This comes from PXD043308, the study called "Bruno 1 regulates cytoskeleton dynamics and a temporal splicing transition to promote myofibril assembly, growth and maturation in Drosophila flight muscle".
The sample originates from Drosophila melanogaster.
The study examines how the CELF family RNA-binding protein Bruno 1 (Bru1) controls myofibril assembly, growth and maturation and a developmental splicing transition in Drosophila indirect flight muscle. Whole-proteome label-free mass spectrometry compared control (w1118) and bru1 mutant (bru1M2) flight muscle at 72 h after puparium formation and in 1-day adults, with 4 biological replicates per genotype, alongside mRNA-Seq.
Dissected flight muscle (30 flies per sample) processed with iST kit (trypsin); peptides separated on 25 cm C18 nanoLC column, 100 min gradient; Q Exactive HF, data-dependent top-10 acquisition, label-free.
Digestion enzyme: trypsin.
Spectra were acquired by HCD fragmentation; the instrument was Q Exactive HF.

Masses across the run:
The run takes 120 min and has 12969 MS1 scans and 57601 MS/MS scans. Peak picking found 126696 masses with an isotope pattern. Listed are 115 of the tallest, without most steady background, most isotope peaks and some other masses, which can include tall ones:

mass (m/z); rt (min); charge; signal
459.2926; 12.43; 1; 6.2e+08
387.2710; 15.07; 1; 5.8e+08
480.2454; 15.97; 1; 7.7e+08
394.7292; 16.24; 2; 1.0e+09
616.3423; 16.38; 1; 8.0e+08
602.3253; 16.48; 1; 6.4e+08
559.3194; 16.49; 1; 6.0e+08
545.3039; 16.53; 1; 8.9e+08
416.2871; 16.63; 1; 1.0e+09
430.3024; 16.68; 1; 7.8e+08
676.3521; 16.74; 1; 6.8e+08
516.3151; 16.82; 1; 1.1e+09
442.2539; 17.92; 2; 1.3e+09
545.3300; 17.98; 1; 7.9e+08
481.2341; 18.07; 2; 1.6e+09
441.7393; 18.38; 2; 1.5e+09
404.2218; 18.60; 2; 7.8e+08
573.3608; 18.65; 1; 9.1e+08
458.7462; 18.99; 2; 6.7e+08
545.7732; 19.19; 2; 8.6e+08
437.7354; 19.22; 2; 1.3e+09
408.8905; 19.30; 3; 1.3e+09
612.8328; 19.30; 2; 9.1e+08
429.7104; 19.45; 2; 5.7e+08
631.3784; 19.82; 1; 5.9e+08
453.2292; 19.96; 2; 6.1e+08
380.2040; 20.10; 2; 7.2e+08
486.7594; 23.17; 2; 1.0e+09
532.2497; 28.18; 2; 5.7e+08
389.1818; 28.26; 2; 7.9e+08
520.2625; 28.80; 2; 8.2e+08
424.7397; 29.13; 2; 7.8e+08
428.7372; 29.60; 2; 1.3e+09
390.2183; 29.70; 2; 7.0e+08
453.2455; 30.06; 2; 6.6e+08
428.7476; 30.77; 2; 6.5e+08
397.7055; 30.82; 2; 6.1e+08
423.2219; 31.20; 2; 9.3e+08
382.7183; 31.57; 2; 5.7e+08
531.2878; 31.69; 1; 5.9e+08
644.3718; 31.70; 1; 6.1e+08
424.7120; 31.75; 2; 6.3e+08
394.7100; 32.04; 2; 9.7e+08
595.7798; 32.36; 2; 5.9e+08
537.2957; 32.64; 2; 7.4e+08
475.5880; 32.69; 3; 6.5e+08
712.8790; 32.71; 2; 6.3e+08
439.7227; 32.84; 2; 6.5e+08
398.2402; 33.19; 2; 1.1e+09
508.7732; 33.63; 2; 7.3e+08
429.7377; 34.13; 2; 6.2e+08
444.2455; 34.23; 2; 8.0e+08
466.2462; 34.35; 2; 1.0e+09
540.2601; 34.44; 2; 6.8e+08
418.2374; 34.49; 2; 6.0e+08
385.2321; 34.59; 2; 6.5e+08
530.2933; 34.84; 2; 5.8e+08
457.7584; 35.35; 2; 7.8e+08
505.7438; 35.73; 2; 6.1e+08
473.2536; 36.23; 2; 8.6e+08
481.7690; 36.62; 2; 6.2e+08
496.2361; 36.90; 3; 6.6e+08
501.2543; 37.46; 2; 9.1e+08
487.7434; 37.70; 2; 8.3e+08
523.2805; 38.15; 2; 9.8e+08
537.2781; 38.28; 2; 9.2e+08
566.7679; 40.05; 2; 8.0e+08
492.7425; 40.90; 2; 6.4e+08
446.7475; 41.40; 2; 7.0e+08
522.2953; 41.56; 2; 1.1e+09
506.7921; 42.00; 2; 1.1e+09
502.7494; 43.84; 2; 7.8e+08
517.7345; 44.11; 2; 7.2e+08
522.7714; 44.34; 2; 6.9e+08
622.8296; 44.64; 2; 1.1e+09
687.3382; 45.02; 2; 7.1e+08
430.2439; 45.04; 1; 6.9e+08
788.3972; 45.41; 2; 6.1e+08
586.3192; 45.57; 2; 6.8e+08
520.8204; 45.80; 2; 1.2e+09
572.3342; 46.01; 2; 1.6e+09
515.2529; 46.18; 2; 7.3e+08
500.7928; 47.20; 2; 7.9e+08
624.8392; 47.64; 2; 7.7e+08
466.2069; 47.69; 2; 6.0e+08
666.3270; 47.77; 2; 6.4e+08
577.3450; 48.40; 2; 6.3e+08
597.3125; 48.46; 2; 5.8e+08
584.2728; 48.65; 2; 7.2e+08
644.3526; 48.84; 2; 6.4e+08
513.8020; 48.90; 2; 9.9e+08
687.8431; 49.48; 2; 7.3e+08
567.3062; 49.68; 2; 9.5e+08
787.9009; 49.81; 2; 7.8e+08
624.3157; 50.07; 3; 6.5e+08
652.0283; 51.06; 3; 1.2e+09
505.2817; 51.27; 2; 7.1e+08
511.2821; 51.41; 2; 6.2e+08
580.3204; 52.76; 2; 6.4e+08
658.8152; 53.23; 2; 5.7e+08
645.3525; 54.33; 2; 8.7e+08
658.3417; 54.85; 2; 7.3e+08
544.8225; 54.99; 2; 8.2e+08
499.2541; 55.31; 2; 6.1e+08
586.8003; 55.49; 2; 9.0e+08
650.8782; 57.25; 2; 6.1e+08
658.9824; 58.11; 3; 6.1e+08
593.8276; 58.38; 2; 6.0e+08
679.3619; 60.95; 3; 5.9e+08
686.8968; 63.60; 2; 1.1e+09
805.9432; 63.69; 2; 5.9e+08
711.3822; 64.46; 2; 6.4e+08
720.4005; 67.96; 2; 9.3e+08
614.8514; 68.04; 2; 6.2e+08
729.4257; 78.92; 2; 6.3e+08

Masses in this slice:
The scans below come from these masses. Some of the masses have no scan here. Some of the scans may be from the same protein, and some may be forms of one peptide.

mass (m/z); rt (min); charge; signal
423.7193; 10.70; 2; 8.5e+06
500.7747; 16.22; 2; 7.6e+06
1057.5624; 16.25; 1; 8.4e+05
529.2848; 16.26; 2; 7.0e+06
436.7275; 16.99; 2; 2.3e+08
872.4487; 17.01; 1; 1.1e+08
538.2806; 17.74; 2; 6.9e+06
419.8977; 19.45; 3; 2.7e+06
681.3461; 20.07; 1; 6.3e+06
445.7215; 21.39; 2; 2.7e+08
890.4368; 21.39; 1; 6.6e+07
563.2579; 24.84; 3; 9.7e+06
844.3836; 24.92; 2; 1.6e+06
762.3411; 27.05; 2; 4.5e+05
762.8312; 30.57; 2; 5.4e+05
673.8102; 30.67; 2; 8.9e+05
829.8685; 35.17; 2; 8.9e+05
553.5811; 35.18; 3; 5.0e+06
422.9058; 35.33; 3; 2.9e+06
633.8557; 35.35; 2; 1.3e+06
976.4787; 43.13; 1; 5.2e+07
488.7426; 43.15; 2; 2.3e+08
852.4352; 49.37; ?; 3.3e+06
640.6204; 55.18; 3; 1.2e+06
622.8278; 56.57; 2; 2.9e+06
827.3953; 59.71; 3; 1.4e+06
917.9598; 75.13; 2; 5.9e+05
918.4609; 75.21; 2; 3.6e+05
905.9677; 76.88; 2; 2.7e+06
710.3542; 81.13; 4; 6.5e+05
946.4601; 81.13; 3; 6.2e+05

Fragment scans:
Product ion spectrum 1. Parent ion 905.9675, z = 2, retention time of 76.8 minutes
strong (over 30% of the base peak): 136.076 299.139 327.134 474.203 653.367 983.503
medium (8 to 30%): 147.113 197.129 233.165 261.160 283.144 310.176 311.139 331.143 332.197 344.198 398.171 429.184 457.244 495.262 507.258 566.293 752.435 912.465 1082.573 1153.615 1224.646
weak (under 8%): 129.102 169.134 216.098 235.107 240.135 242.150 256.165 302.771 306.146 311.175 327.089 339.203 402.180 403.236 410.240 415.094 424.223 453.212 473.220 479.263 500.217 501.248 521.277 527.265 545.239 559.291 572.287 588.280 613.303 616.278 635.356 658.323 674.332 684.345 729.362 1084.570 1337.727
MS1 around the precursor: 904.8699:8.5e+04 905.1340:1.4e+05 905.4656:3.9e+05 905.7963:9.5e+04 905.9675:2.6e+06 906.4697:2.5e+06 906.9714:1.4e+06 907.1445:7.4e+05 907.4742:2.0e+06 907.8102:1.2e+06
Fragment matches: y1 (147.113), y2 (310.176), y3 (457.244), y5 (653.367), y6 (752.435), y7 (912.465), y8 (983.503), y9 (1082.573), y10 (1153.615), y11 (1224.646), y12 (1337.727), b2 (327.134), b3 (474.203), b5 (658.323), b6 (729.362), y1-H2O (129.102), a2 (299.139), VP-CO internal (169.134), VP internal (197.129), FI-CO internal (233.165), AAV internal (242.150), IAA internal (256.165), FI internal (261.160), YF-CO internal (283.144), YF internal (311.139), VAC(+57.02) internal (331.143), FIA internal (332.197), PVF internal (344.198), AVAC(+57.02) internal (402.180), FIAA internal (403.236), YFI internal (424.223), YFIA internal (495.262), PVFY internal (507.258), immonium Y (136.076)
Candidates, best first:
1) YYFIAAVAC(+57.02)VPVFYK [secure, 99%]
From: Reduction of Rh1, isoform A (roh, Q0E8X7)

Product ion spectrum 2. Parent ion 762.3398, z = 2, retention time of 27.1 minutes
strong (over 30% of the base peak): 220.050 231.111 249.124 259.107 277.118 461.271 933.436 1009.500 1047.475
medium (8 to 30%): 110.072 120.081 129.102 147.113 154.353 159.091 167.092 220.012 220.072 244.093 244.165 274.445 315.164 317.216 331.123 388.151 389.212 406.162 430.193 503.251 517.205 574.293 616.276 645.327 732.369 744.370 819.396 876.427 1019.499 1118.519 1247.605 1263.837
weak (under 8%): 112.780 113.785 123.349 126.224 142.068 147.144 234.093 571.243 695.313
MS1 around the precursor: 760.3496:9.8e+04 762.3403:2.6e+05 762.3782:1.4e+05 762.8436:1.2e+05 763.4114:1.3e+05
Fragment matches: y1 (147.113), y5 (389.212), y6 (503.251), y7 (574.293), y8 (645.327), y9 (732.369), y10 (819.396), y11 (876.427), y12 (933.436), y13 (1047.475), y14 (1118.519), b2 (277.118), b3 (406.162), y1-H2O (129.102), y4-NH3 (315.164), y11-NH3++ (430.193), b2-H2O (259.107), b3-H2O (388.151), a2 (249.124), immonium F (120.081)
Candidates, best first:
1) EFEANGGSSAANGGGAK [secure, 99%]
From: High mobility group protein D (HmgD, Q05783)

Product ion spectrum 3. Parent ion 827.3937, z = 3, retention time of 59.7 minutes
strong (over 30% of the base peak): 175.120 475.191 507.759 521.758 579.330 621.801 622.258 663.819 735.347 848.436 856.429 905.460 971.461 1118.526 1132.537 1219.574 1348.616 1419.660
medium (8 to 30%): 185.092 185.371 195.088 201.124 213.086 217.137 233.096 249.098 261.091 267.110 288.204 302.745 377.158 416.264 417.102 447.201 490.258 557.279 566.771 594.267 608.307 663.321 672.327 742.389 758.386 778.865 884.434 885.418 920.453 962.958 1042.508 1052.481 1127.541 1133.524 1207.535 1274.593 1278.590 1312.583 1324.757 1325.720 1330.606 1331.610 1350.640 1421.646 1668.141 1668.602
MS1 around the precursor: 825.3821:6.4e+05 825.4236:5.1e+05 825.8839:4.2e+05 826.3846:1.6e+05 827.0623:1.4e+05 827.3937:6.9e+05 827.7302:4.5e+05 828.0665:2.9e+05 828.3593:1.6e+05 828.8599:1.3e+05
Fragment matches: y1 (175.120), y2 (288.204), y3 (416.264), y4 (579.330), y5 (742.389), y6 (856.429), y7 (971.461), y8 (1118.526), y9 (1219.574), y10 (1348.616), y11 (1419.660), y12++ (778.865), y15++ (920.453), y10-H2O (1330.606), y10-NH3 (1331.610), b4-H2O (475.191), b5-H2O (622.258), b6-H2O (735.347), b7-H2O (848.436), b8-H2O (905.460), b9-H2O (1042.508), b9-H2O++ (521.758), b10-H2O++ (557.279), b11-H2O++ (621.801), b12-H2O++ (672.327), GH internal (195.088), EH-H2O internal (249.098), EH internal (267.110)
Candidates, best first:
1) EPEHFLIGHAETFDNYYQLR via the M+1 peak [secure, 99%]
From: Protein borderless (bdl, Q9U4G1)

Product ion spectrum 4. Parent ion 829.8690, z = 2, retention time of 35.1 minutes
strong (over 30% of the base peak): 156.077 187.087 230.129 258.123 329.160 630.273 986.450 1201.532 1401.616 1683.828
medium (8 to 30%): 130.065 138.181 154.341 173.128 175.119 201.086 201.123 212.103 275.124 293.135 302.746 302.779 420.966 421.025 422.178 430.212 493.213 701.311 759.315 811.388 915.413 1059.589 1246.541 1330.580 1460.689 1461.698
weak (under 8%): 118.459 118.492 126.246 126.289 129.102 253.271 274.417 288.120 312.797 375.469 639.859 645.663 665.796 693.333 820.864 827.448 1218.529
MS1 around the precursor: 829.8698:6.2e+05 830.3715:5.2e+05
Fragment matches: y1 (156.077), y2 (293.135), y3 (422.178), y4 (493.213), y5 (630.273), y6 (759.315), y7 (915.413), y8 (986.450), y10 (1201.532), y11 (1330.580), y11++ (665.796), y12 (1401.616), y12++ (701.311), b2 (258.123), b3 (329.160), y2-H2O (275.124), a2 (230.129), precursor-H2O++ (820.864), AE internal (201.086), AES internal (288.120)
Candidates, best first:
1) AWAESQAK(+27.99)EHAEHH [probable, 90%]
From: Reduction of Rh1, isoform A (roh, Q0E8X7)

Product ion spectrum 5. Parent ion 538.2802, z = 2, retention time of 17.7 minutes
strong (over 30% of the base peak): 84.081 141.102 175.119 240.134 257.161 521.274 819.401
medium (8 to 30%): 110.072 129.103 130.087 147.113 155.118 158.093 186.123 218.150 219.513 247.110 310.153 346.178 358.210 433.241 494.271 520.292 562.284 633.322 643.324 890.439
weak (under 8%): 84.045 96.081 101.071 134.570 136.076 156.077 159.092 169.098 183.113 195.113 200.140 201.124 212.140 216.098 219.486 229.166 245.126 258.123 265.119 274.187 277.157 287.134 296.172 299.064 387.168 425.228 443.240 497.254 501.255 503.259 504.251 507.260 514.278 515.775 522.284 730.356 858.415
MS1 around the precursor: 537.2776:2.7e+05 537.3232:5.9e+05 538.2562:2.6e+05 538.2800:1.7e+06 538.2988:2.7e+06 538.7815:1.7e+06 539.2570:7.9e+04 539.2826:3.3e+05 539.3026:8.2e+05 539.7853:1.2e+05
Fragment matches: y1 (147.113), y2 (218.150), y4 (433.241), y5 (562.284), y6 (633.322), y7 (819.401), y8 (890.439), b2 (257.161), b3 (443.240), b4 (514.278), b5 (643.324), b6 (730.356), b7 (858.415), y1-H2O (129.103), y1-NH3 (130.087), y2-H2O (200.140), y2-NH3 (201.124), b2-NH3 (240.134), b3-H2O (425.228), b4-NH3 (497.254), a2 (229.166), SQA internal (287.134), WAE internal (387.168), immonium E-H2O (84.045), immonium K-NH3 (84.081), immonium Q (101.071), immonium W (159.092)
Candidates, best first:
1) K(+57.02)AWAESQAK [favoured, 75%]
2) (+57.02)-KAWAESQAK [outside chance, 15%]
Too few site-determining ions to place the modification firmly.
From: Reduction of Rh1, isoform A (roh, Q0E8X7)

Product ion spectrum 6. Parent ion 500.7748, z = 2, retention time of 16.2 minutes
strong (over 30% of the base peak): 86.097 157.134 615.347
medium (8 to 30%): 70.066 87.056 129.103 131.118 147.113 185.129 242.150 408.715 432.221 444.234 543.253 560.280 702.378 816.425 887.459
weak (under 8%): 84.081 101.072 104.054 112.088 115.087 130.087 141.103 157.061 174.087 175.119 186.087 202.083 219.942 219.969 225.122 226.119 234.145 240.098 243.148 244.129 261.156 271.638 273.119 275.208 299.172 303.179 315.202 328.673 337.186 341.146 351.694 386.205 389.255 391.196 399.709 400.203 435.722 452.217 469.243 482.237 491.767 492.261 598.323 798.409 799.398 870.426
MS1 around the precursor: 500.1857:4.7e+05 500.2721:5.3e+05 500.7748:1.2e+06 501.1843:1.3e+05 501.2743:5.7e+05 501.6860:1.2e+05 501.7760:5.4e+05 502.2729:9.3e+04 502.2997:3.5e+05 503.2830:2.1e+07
Fragment matches: y1 (147.113), y2 (275.208), y3 (389.255), y5 (615.347), y6 (702.378), y6++ (351.694), y7 (816.425), y7++ (408.715), y8 (887.459), y8++ (444.234), b2 (185.129), b3 (299.172), b4 (386.205), y1-H2O (129.103), y1-NH3 (130.087), y5-NH3 (598.323), y7-H2O (798.409), y7-NH3 (799.398), y7-H2O++ (399.709), y7-NH3++ (400.203), y8-NH3 (870.426), y8-NH3++ (435.722), a2 (157.134), precursor-H2O++ (491.767), precursor-NH3++ (492.261), NS-CO internal (174.087), AN internal (186.087), NS internal (202.083), NK internal (243.148), ANS internal (273.119), PEN internal (341.146), PENK internal (469.243), immonium P (70.066), immonium K-NH3 (84.081), immonium L/I (86.097), immonium N (87.056)
Candidates, best first:
1) LANSPENKK [secure, 99%]
From: Reduction of Rh1, isoform A (roh, Q0E8X7)

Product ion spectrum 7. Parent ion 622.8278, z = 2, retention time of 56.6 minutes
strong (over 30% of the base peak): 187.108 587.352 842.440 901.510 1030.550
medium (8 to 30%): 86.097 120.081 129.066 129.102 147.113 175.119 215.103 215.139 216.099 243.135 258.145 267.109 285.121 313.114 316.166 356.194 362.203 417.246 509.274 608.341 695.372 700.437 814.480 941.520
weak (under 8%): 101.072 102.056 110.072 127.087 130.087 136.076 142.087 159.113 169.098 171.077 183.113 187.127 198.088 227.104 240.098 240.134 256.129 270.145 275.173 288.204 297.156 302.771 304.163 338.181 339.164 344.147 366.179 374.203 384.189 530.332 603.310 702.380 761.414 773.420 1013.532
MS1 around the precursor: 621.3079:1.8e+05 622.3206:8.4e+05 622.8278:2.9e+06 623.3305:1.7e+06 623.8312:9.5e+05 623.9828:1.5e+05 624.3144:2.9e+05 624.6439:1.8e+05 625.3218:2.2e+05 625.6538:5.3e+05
Fragment matches: y1 (175.119), y2 (304.163), y3 (417.246), y4 (530.332), y5 (587.352), y6 (700.437), y7 (814.480), y8 (901.510), y9 (1030.550), b2 (215.103), b3 (344.147), y9-NH3 (1013.532), a2 (187.108), LE-CO internal (215.139), LE internal (243.135), immonium L/I (86.097), immonium E (102.056)
Candidates, best first:
1) DVESNLGLLER [secure, 99%]
From: Glutathione S transferase T1 (GstT1, Q7K0B6)

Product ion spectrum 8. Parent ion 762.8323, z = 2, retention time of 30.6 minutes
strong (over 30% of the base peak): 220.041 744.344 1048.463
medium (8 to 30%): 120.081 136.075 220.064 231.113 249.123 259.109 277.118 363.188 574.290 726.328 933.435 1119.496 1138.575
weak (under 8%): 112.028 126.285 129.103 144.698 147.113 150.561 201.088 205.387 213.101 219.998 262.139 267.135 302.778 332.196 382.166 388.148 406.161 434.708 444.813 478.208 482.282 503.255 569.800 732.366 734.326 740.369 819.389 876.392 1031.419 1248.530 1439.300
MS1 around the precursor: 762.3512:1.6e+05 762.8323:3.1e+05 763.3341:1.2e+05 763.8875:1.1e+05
Relative to scan 2, the neutral mass is about 0.99 Da heavier. Recurring here: scan 2's b2, b3, y1, y6, y7, y9, y10 and y12. Shifted by that mass: scan 2's y13 to 1048.463, y14 to 1119.496.
Fragment matches: y1 (147.113), y4 (332.196), y6 (503.255), y7 (574.290), y9 (732.366), y10 (819.389), y12 (933.435), y13 (1048.463), y14 (1119.496), y15 (1248.530), b2 (277.118), b3 (406.161), y1-H2O (129.103), y13-NH3 (1031.419), b2-H2O (259.109), b3-H2O (388.148), a2 (249.123), immonium F (120.081)
Candidates, best first:
1) EFEAN(+0.98)GGSSAANGGGAK [secure, 99%]
From: High mobility group protein D (HmgD, Q05783)

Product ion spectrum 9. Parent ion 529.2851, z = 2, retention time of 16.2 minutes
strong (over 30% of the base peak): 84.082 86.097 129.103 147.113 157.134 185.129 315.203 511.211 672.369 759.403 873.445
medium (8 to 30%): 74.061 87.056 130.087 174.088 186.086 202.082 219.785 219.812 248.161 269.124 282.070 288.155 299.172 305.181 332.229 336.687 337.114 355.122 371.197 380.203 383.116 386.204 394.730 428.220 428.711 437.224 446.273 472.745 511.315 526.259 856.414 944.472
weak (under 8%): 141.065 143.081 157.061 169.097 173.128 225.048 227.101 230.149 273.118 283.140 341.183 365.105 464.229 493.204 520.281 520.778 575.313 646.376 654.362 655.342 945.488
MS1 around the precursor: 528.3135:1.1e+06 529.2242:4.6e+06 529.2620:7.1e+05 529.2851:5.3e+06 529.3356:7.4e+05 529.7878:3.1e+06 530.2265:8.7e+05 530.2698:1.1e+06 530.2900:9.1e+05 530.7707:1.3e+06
Against scan 6, the neutral mass is about 57.02 Da heavier. Recurring here: scan 6's b2, b3, b4 and y1. Shifted by that mass, divided by the ion's charge: that scan's y2 to 332.229, y3 to 446.273, y5 to 672.369, y6 to 759.403, y6++ to 380.203.
Fragment matches: y1 (147.113), y2 (332.229), y3 (446.273), y4 (575.313), y5 (672.369), y5++ (336.687), y6 (759.403), y6++ (380.203), y7 (873.445), y7++ (437.224), y8 (944.472), y8++ (472.745), b2 (185.129), b3 (299.172), b4 (386.204), y1-H2O (129.103), y1-NH3 (130.087), y2-NH3 (315.203), y5-H2O (654.362), y5-NH3 (655.342), y6-H2O++ (371.197), y7-NH3 (856.414), y7-H2O++ (428.220), y7-NH3++ (428.711), y8-NH3++ (464.229), a2 (157.134), precursor-H2O++ (520.281), precursor-NH3++ (520.778), NS-CO internal (174.088), AN internal (186.086), NS internal (202.082), PE internal (227.101), ANS internal (273.118), PENK(+57.02) internal (526.259), immonium K-NH3 (84.082), immonium L/I (86.097), immonium N (87.056)
Candidates, best first:
1) LANSPENK(+57.02)K [probable, 90%]
From: Reduction of Rh1, isoform A (roh, Q0E8X7)

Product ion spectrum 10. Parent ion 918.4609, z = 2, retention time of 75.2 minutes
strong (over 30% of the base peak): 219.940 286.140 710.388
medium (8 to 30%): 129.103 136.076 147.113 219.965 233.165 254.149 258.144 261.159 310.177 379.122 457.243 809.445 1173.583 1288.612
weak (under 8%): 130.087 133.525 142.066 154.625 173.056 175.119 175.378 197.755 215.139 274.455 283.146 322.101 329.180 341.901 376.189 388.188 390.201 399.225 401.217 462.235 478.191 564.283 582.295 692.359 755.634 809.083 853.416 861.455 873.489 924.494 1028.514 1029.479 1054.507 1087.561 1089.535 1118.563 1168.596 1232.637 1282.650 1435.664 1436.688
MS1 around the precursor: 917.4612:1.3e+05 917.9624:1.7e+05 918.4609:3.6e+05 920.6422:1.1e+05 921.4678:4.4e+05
Fragment matches: y1 (147.113), y2 (310.177), y3 (457.243), y6 (710.388), y7 (809.445), y10 (1173.583), y11 (1288.612), y12 (1435.664), b2 (173.056), b3 (286.140), b4 (399.225), y1-H2O (129.103), y1-NH3 (130.087), a3 (258.144), LF-CO internal (233.165), VPG internal (254.149), LF internal (261.159), LFD internal (376.189), PGVF internal (401.217), PGVFY internal (564.283), immonium Y (136.076)
Candidates, best first:
1) DGLLFDSYNVPGVFYK via the M+2 peak [secure, 98%]
From: Protein borderless (bdl, Q9U4G1)

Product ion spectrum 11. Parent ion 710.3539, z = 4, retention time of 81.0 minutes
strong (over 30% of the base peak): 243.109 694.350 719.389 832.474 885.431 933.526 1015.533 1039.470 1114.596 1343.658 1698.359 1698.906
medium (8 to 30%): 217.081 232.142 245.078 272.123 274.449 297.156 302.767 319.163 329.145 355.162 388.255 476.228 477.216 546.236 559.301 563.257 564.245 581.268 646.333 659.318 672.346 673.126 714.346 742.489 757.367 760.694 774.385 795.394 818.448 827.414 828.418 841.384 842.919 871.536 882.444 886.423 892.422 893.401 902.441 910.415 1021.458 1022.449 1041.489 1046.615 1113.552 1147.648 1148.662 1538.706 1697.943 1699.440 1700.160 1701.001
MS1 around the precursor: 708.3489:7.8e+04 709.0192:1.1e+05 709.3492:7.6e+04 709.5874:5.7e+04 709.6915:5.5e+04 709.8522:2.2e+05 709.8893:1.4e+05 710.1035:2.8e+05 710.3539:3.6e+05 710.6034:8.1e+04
Fragment matches: y5 (559.301), y6 (646.333), y7 (774.385), y8 (902.441), y9 (1015.533), y10 (1114.596), y12 (1343.658), y12++ (672.346), y16++ (842.919), b5 (581.268), b6 (694.350), b7 (795.394), b8 (910.415), b9 (1039.470), y7-NH3 (757.367), y8-NH3 (885.431), b4-H2O (476.228), b4-NH3 (477.216), b5-H2O (563.257), b5-NH3 (564.245), b8-H2O (892.422), b8-NH3 (893.401), b9-H2O (1021.458), b9-NH3 (1022.449), TD internal (217.081), GNA internal (243.109), DE internal (245.078), VND internal (329.145)
Candidates, best first:
1) QHLDSLTDEIGNAVNDVLQQSGAFHK via the M+2 peak [secure, 98%]
From: Uncharacterized protein, isoform F (Dmel\CG42354, M9PHV4)

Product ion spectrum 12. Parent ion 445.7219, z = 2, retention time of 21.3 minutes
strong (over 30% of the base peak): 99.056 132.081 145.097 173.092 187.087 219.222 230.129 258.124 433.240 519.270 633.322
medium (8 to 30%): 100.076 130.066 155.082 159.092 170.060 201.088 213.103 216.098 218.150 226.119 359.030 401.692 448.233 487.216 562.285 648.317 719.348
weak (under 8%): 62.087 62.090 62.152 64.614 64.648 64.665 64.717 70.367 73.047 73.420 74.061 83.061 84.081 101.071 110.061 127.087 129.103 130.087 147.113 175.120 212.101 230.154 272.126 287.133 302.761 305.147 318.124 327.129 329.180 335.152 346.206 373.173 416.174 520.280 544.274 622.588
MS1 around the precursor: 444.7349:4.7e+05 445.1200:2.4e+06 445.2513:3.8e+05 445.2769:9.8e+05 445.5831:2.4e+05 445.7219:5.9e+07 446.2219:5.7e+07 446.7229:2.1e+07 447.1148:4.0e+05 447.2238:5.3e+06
Against scan 4, the neutral mass is about 768.29 Da lighter. The peaks in common include that scan's b2. Moved by the same mass: scan 4's y7 to 147.113 (y1 here), y8 to 218.150 (y2 here), y10 to 433.240 (y4 here), y11 to 562.285 (y5 here), y12 to 633.322 (y6 here).
Fragment matches: y1 (147.113), y2 (218.150), y3 (346.206), y4 (433.240), y5 (562.285), y6 (633.322), b2 (258.124), y1-H2O (129.103), y1-NH3 (130.087), y3-NH3 (329.180), y5-H2O (544.274), y7-NH3++ (401.692), a2 (230.129), SQA internal (287.133), immonium K-NH3 (84.081), immonium Q (101.071), immonium W (159.092)
Candidates, best first:
1) AWAESQAK [secure, 99%]
From: Reduction of Rh1, isoform A (roh, Q0E8X7)
Further peaks fit a co-eluting peptide: ATAEAIC(+57.02)R (2+), giving b2 (173.092), y1 (175.120), y2 (335.152), b4 (373.173), y3 (448.233), y4 (519.270), y5 (648.317), y6 (719.348)

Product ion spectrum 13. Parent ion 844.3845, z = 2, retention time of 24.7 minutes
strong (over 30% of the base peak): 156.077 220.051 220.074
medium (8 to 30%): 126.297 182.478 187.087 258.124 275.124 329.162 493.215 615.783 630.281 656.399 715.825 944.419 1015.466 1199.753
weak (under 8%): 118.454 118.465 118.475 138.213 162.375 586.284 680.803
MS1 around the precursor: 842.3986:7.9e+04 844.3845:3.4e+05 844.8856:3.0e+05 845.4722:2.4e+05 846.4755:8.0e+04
Compared with scan 4, the neutral mass is about 29.03 Da heavier. The peaks in common include scan 4's b2, b3, y1, y4 and y5. Shifted by that mass, divided by the ion's charge: scan 4's y8 to 1015.466, y12++ to 715.825.
Fragment matches: y1 (156.077), y4 (493.215), y5 (630.281), y8 (1015.466), y10++ (615.783), y12++ (715.825), b2 (258.124), b3 (329.162), y2-H2O (275.124)
Candidates, best first:
1) AWAESQAK(+57.02)EHAEHH [favoured, 65%]
2) AWAESQAKE(+57.02)HAEHH [outside chance, 10%]
Too few site-determining ions to place the modification firmly.
From: Reduction of Rh1, isoform A (roh, Q0E8X7), if the peptide is right

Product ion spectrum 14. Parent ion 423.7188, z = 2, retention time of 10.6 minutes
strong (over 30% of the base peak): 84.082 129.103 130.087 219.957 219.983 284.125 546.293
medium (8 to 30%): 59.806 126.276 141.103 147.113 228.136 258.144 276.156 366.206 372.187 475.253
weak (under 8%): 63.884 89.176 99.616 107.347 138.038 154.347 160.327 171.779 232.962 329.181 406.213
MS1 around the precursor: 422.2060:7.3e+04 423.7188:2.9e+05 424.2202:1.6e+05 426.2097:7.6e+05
Fragment matches: y1 (147.113), y4 (475.253), b2 (258.144), b3 (372.187), y1-H2O (129.103), y1-NH3 (130.087), y3-NH3 (329.181), immonium K-NH3 (84.082)
Candidates, best first:
1) KENEQAK [uncertain, 40%]
From: MIP10078p (sdt-RA, C0PVD2), if the peptide is right

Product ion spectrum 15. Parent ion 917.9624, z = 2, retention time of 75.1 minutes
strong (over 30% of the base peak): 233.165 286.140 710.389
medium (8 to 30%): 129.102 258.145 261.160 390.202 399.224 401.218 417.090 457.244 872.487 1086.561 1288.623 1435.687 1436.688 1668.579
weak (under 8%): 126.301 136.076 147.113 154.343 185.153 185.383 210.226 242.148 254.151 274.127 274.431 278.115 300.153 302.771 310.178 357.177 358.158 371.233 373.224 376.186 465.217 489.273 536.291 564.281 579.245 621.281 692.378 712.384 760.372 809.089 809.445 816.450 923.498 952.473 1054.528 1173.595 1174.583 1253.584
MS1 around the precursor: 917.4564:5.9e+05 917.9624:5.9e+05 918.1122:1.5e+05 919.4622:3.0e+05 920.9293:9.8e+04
Fragment matches: y1 (147.113), y2 (310.178), y3 (457.244), y6 (710.389), y8 (923.498), y9 (1086.561), y10 (1173.595), y11 (1288.623), y12 (1435.687), b3 (286.140), b4 (399.224), y1-H2O (129.102), a3 (258.145), LF-CO internal (233.165), VPG internal (254.151), LF internal (261.160), YN internal (278.115), LFD internal (376.186), PGVF internal (401.218), LLFD internal (489.273), PGVFY internal (564.281), immonium Y (136.076), y12 iso1 (1436.688)
Candidates, best first:
1) DGLLFDSYNVPGVFYK via the M+1 peak [secure, 99%]
From: Protein borderless (bdl, Q9U4G1)

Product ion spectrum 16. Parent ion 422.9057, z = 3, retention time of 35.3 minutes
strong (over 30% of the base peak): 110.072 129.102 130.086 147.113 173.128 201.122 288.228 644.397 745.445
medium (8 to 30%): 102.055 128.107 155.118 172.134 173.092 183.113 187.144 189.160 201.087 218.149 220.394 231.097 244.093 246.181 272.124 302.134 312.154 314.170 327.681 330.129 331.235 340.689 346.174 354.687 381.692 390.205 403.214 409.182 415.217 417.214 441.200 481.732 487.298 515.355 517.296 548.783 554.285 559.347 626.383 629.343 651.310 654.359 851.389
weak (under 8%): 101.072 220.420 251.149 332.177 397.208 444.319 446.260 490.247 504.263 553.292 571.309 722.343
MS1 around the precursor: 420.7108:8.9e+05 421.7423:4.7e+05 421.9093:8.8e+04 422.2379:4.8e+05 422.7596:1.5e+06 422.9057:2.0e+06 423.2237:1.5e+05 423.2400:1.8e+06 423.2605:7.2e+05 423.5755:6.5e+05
Fragment matches: y1 (147.113), y3 (331.235), y4 (444.319), y5 (559.347), b4 (417.214), b6++ (354.687), b9++ (504.263), y1-H2O (129.102), y1-NH3 (130.086), b6-NH3++ (346.174)
Candidates, best first:
1) KSSNYKDIALK [secure, 99%]
From: phosphatidylinositol 3-kinase (Pi3K92E, H1ZY88)

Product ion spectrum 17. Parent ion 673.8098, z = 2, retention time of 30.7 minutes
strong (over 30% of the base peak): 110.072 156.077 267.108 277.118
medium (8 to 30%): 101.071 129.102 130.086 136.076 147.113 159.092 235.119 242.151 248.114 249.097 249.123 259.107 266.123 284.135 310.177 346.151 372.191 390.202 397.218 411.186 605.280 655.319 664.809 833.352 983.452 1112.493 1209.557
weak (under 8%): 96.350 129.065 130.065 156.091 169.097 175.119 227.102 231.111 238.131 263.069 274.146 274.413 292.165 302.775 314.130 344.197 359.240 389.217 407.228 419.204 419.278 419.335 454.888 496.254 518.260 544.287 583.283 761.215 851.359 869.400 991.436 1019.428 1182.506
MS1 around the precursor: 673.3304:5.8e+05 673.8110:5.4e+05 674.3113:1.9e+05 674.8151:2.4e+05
Fragment matches: y1 (147.113), y2 (310.177), y3 (496.254), y4 (583.283), y7 (869.400), y8 (983.452), y9 (1112.493), y10 (1209.557), y10++ (605.280), b2 (235.119), b8 (851.359), y1-H2O (129.102), y1-NH3 (130.086), y2-H2O (292.165), b3-H2O (346.151), b8-H2O (833.352), b9-H2O (1019.428), b10-H2O (1182.506), precursor-H2O++ (664.809), immonium Q (101.071), immonium H (110.072), immonium Y (136.076), immonium W (159.092)
Candidates, best first:
1) HPENSQASWYK [secure, 99%]
From: Protein borderless (bdl, Q9U4G1)

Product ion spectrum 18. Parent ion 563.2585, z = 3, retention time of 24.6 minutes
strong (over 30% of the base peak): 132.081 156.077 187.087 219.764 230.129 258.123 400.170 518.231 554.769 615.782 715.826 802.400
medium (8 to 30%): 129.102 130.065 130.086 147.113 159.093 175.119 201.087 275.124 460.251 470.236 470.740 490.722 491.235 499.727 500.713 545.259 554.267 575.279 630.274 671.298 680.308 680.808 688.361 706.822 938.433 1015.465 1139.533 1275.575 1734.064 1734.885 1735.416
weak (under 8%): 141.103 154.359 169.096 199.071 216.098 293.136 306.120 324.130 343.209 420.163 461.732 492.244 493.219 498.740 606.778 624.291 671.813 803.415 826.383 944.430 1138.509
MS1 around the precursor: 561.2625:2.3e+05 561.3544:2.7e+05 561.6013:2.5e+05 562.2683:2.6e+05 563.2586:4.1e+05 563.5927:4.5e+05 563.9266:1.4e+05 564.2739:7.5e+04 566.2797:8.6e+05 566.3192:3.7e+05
Relative to scan 4, the neutral mass is about 29.03 Da heavier. Recurring here: scan 4's b2, y1, y2, y4 and y5. Shifted by that mass, divided by the ion's charge: that scan's y7 to 944.430, y8 to 1015.465, y11++ to 680.308, y12++ to 715.826.
Fragment matches: y1 (156.077), y2 (293.136), y4 (493.219), y5 (630.274), y7 (944.430), y8 (1015.465), y10++ (615.782), y11++ (680.308), y12++ (715.826), b2 (258.123), y2-H2O (275.124), y8-NH3++ (499.727), y10-H2O++ (606.778), y11-H2O++ (671.298), y12-H2O++ (706.822), a2 (230.129), immonium W (159.093)
Candidates, best first:
1) AWAESQAK(+57.02)EHAEHH [favoured, 65%]
2) AWAESQAKE(+57.02)HAEHH [outside chance, 10%]
Too few site-determining ions to place the modification firmly.
From: Reduction of Rh1, isoform A (roh, Q0E8X7), if the peptide is right

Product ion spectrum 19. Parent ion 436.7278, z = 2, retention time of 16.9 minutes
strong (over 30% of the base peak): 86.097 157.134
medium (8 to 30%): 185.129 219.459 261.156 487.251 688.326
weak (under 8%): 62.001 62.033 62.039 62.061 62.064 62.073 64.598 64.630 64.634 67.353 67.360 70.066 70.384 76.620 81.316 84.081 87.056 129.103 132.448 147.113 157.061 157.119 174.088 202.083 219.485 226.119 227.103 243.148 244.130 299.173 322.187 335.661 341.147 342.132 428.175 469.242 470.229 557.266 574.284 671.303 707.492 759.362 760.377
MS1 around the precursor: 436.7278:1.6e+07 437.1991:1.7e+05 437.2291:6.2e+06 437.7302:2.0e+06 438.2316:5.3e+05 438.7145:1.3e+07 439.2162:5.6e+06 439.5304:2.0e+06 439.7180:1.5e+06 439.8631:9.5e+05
Relative to scan 6, the neutral mass is about 128.09 Da lighter. Shared peaks include scan 6's b2, b3 and y1. Moved by the same mass: that scan's y3 to 261.156 (y2 here), y5 to 487.251 (y4 here), y6 to 574.284 (y5 here), y7 to 688.326 (y6 here), y8 to 759.362 (y7 here).
Fragment matches: y1 (147.113), y2 (261.156), y4 (487.251), y4++ (244.130), y5 (574.284), y6 (688.326), y7 (759.362), b2 (185.129), b3 (299.173), y1-H2O (129.103), y2-H2O (243.148), y4-H2O (469.242), y4-NH3 (470.229), y6-NH3 (671.303), y6-H2O++ (335.661), a2 (157.134), NS-CO internal (174.088), NS internal (202.083), PE internal (227.103), PEN internal (341.147), NSPE internal (428.175), immonium P (70.066), immonium K-NH3 (84.081), immonium L/I (86.097), immonium N (87.056)
Candidates, best first:
1) LANSPENK [secure, 99%]
From: Reduction of Rh1, isoform A (roh, Q0E8X7)

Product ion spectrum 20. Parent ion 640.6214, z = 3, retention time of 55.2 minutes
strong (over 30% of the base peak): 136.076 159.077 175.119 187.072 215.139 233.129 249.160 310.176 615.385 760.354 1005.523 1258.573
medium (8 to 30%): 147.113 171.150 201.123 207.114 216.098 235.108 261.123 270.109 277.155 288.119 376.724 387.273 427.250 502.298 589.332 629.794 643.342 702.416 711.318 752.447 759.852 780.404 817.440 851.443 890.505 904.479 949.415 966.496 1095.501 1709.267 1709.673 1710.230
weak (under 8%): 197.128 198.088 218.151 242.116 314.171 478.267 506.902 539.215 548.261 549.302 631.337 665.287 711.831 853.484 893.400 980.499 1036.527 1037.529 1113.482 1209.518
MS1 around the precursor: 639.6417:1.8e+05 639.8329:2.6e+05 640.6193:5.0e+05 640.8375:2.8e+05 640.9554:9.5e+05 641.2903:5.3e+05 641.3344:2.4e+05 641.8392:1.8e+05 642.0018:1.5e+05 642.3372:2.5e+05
Fragment matches: y1 (147.113), y2 (310.176), y5 (643.342), y6 (780.404), y7 (851.443), y8 (980.499), y9 (1095.501), y9++ (548.261), y10 (1258.573), y10++ (629.794), y11++ (711.318), y12++ (759.852), b2 (187.072), b3 (288.119), b3-H2O (270.109), a2 (159.077), PYYD internal (539.215), immonium Y (136.076), y12++ iso1 (760.354)
Candidates, best first:
1) DATNPYYDEAHSFVYK [secure, 99%]
From: Glutathione S transferase T1 (GstT1, Q7K0B6)

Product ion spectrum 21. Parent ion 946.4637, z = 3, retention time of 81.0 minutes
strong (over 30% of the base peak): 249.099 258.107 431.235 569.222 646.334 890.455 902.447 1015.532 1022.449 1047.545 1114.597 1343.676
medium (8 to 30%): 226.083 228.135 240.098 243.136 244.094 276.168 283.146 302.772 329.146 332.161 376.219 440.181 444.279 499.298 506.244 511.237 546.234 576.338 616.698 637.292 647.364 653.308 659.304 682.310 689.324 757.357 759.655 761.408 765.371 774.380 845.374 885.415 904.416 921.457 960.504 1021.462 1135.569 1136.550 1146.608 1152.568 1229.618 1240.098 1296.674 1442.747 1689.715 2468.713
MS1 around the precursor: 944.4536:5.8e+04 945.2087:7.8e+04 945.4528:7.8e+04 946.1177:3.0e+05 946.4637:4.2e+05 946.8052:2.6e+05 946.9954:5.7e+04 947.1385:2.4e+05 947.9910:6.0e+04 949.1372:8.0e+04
Fragment matches: y3 (431.235), y6 (646.334), y7 (774.380), y8 (902.447), y9 (1015.532), y10 (1114.597), y11 (1229.618), y12 (1343.676), y13 (1442.747), b10 (1152.568), y7-NH3 (757.357), y8-NH3 (885.415), b2-NH3 (249.099), b9-H2O (1021.462), b9-NH3 (1022.449), b9-H2O++ (511.237), b13-H2O++ (689.324), EI internal (243.136), GN(+0.98)A internal (244.094), VND internal (329.146)
Candidates, best first:
1) QHLDSLTDEIGN(+0.98)AVNDVLQQSGAFHK [uncertain, 50%]
2) QHLDSLTDEIGNAVNDVLQQSGAFHK via the M+1 peak [outside chance, 35%]
The extra dalton could be deamidation or an isotope peak.
From: Uncharacterized protein, isoform F (Dmel\CG42354, M9PHV4)

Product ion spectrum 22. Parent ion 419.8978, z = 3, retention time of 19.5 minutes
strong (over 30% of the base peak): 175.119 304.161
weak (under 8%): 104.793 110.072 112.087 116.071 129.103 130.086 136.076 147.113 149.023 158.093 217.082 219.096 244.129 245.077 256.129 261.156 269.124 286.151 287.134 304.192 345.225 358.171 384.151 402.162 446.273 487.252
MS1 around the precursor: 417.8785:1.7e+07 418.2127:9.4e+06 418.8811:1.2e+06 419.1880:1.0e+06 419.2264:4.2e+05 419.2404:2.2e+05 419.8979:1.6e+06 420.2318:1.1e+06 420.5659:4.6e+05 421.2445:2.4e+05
Fragment matches: y1 (147.113), y2 (261.156), y4 (487.252), y4++ (244.129), y1-H2O (129.103), y1-NH3 (130.086)
Candidates, best first:
1) ISK(+57.02)LANSPENK [outside chance, 25%]
2) (+57.02)-ISKLANSPENK [outside chance, 10%]
Too few site-determining ions to place the modification firmly.
From: Reduction of Rh1, isoform A (roh, Q0E8X7), if the peptide is right

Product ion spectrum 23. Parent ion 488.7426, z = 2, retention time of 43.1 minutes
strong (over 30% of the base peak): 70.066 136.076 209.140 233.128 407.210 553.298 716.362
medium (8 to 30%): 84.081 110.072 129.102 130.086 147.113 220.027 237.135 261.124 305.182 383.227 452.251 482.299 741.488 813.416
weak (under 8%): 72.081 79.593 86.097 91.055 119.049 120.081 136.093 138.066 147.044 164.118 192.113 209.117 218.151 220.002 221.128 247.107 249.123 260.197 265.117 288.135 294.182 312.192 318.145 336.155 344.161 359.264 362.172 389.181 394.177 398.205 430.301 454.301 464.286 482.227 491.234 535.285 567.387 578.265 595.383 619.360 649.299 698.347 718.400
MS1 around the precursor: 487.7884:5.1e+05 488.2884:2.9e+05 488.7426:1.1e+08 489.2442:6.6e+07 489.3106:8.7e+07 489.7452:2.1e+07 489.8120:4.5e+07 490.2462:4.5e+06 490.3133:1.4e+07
Fragment matches: y1 (147.113), y2 (218.151), y3 (305.182), y4 (452.251), y5 (553.298), y6 (716.362), y7 (813.416), y7++ (407.210), b2 (261.124), y1-H2O (129.102), y1-NH3 (130.086), y5-H2O (535.285), y6-H2O (698.347), y7-H2O++ (398.205), a2 (233.128), TF-CO internal (221.128), YT-H2O internal (247.107), TF internal (249.123), YT internal (265.117), TFS-H2O internal (318.145), TFS internal (336.155), PYT-H2O internal (344.161), PYT internal (362.172), immonium P (70.066), immonium K-NH3 (84.081), immonium F (120.081), immonium Y (136.076)
Candidates, best first:
1) YPYTFSAK [secure, 99%]
From: Reduction of Rh1, isoform A (roh, Q0E8X7)

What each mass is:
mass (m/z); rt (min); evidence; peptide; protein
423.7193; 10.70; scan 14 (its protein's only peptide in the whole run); KENEQAK (only a guess); sdt-RA, if the peptide is right (rests on one peptide)
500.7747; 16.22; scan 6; LANSPENKK; roh
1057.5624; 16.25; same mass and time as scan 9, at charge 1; LANSPENK(+57.02)K; roh
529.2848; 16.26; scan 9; LANSPENK(+57.02)K; roh
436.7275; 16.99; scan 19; LANSPENK; roh
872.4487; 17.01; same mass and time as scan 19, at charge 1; LANSPENK; roh
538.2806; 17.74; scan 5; K(+57.02)AWAESQAK (site uncertain); roh
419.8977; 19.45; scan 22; ISK(+57.02)LANSPENK (only a guess); roh, if the peptide is right
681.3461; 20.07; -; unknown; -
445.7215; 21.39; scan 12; AWAESQAK; roh
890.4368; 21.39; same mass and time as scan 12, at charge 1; AWAESQAK; roh
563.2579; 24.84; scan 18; AWAESQAK(+57.02)EHAEHH (uncertain); roh, if the peptide is right
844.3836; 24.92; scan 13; AWAESQAK(+57.02)EHAEHH (uncertain); roh, if the peptide is right
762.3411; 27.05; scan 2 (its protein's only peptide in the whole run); EFEANGGSSAANGGGAK; HmgD (rests on one peptide)
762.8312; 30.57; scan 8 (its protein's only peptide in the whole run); EFEAN(+0.98)GGSSAANGGGAK; HmgD (rests on one peptide)
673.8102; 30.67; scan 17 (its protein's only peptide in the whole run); HPENSQASWYK; bdl (rests on one peptide)
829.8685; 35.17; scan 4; AWAESQAK(+27.99)EHAEHH; roh
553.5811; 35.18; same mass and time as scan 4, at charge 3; AWAESQAK(+27.99)EHAEHH; roh
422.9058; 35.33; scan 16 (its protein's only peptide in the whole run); KSSNYKDIALK; Pi3K92E (rests on one peptide)
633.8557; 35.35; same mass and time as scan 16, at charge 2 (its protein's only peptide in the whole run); KSSNYKDIALK; Pi3K92E (rests on one peptide)
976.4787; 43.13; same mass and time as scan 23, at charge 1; YPYTFSAK; roh
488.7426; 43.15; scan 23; YPYTFSAK; roh
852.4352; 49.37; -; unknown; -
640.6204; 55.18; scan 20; DATNPYYDEAHSFVYK; GstT1
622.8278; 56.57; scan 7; DVESNLGLLER; GstT1
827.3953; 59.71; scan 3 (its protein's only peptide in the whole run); EPEHFLIGHAETFDNYYQLR via the M+1 peak; bdl (rests on one peptide)
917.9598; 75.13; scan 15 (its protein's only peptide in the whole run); DGLLFDSYNVPGVFYK via the M+1 peak; bdl (rests on one peptide)
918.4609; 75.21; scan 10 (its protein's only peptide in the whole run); DGLLFDSYNVPGVFYK via the M+2 peak; bdl (rests on one peptide)
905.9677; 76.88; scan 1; YYFIAAVAC(+57.02)VPVFYK; roh
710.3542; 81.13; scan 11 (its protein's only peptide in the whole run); QHLDSLTDEIGNAVNDVLQQSGAFHK via the M+2 peak; Uncharacterized protein, isoform F (M9PHV4) (rests on one peptide)
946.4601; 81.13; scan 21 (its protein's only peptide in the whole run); QHLDSLTDEIGN(+0.98)AVNDVLQQSGAFHK (uncertain); Uncharacterized protein, isoform F (M9PHV4) (rests on one peptide)

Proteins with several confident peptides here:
- Scans 1, 4, 5, 6, 9, 12, 19 and 23: 7 peptides of Reduction of Rh1, isoform A (roh, Q0E8X7). These scans cover residues 17-24, 42-56 and 60-82 of its 82 residues. Scans 13, 18 and 22 may belong here too.
- Scans 3, 10, 15 and 17: 3 peptides of Protein borderless (bdl, Q9U4G1). These scans cover residues 176-186, 283-298 and 592-611 of its 719 residues.
- Scans 7 and 20: 2 peptides of Glutathione S transferase T1 (GstT1, Q7K0B6). These scans cover residues 142-152 and 203-218 of its 228 residues.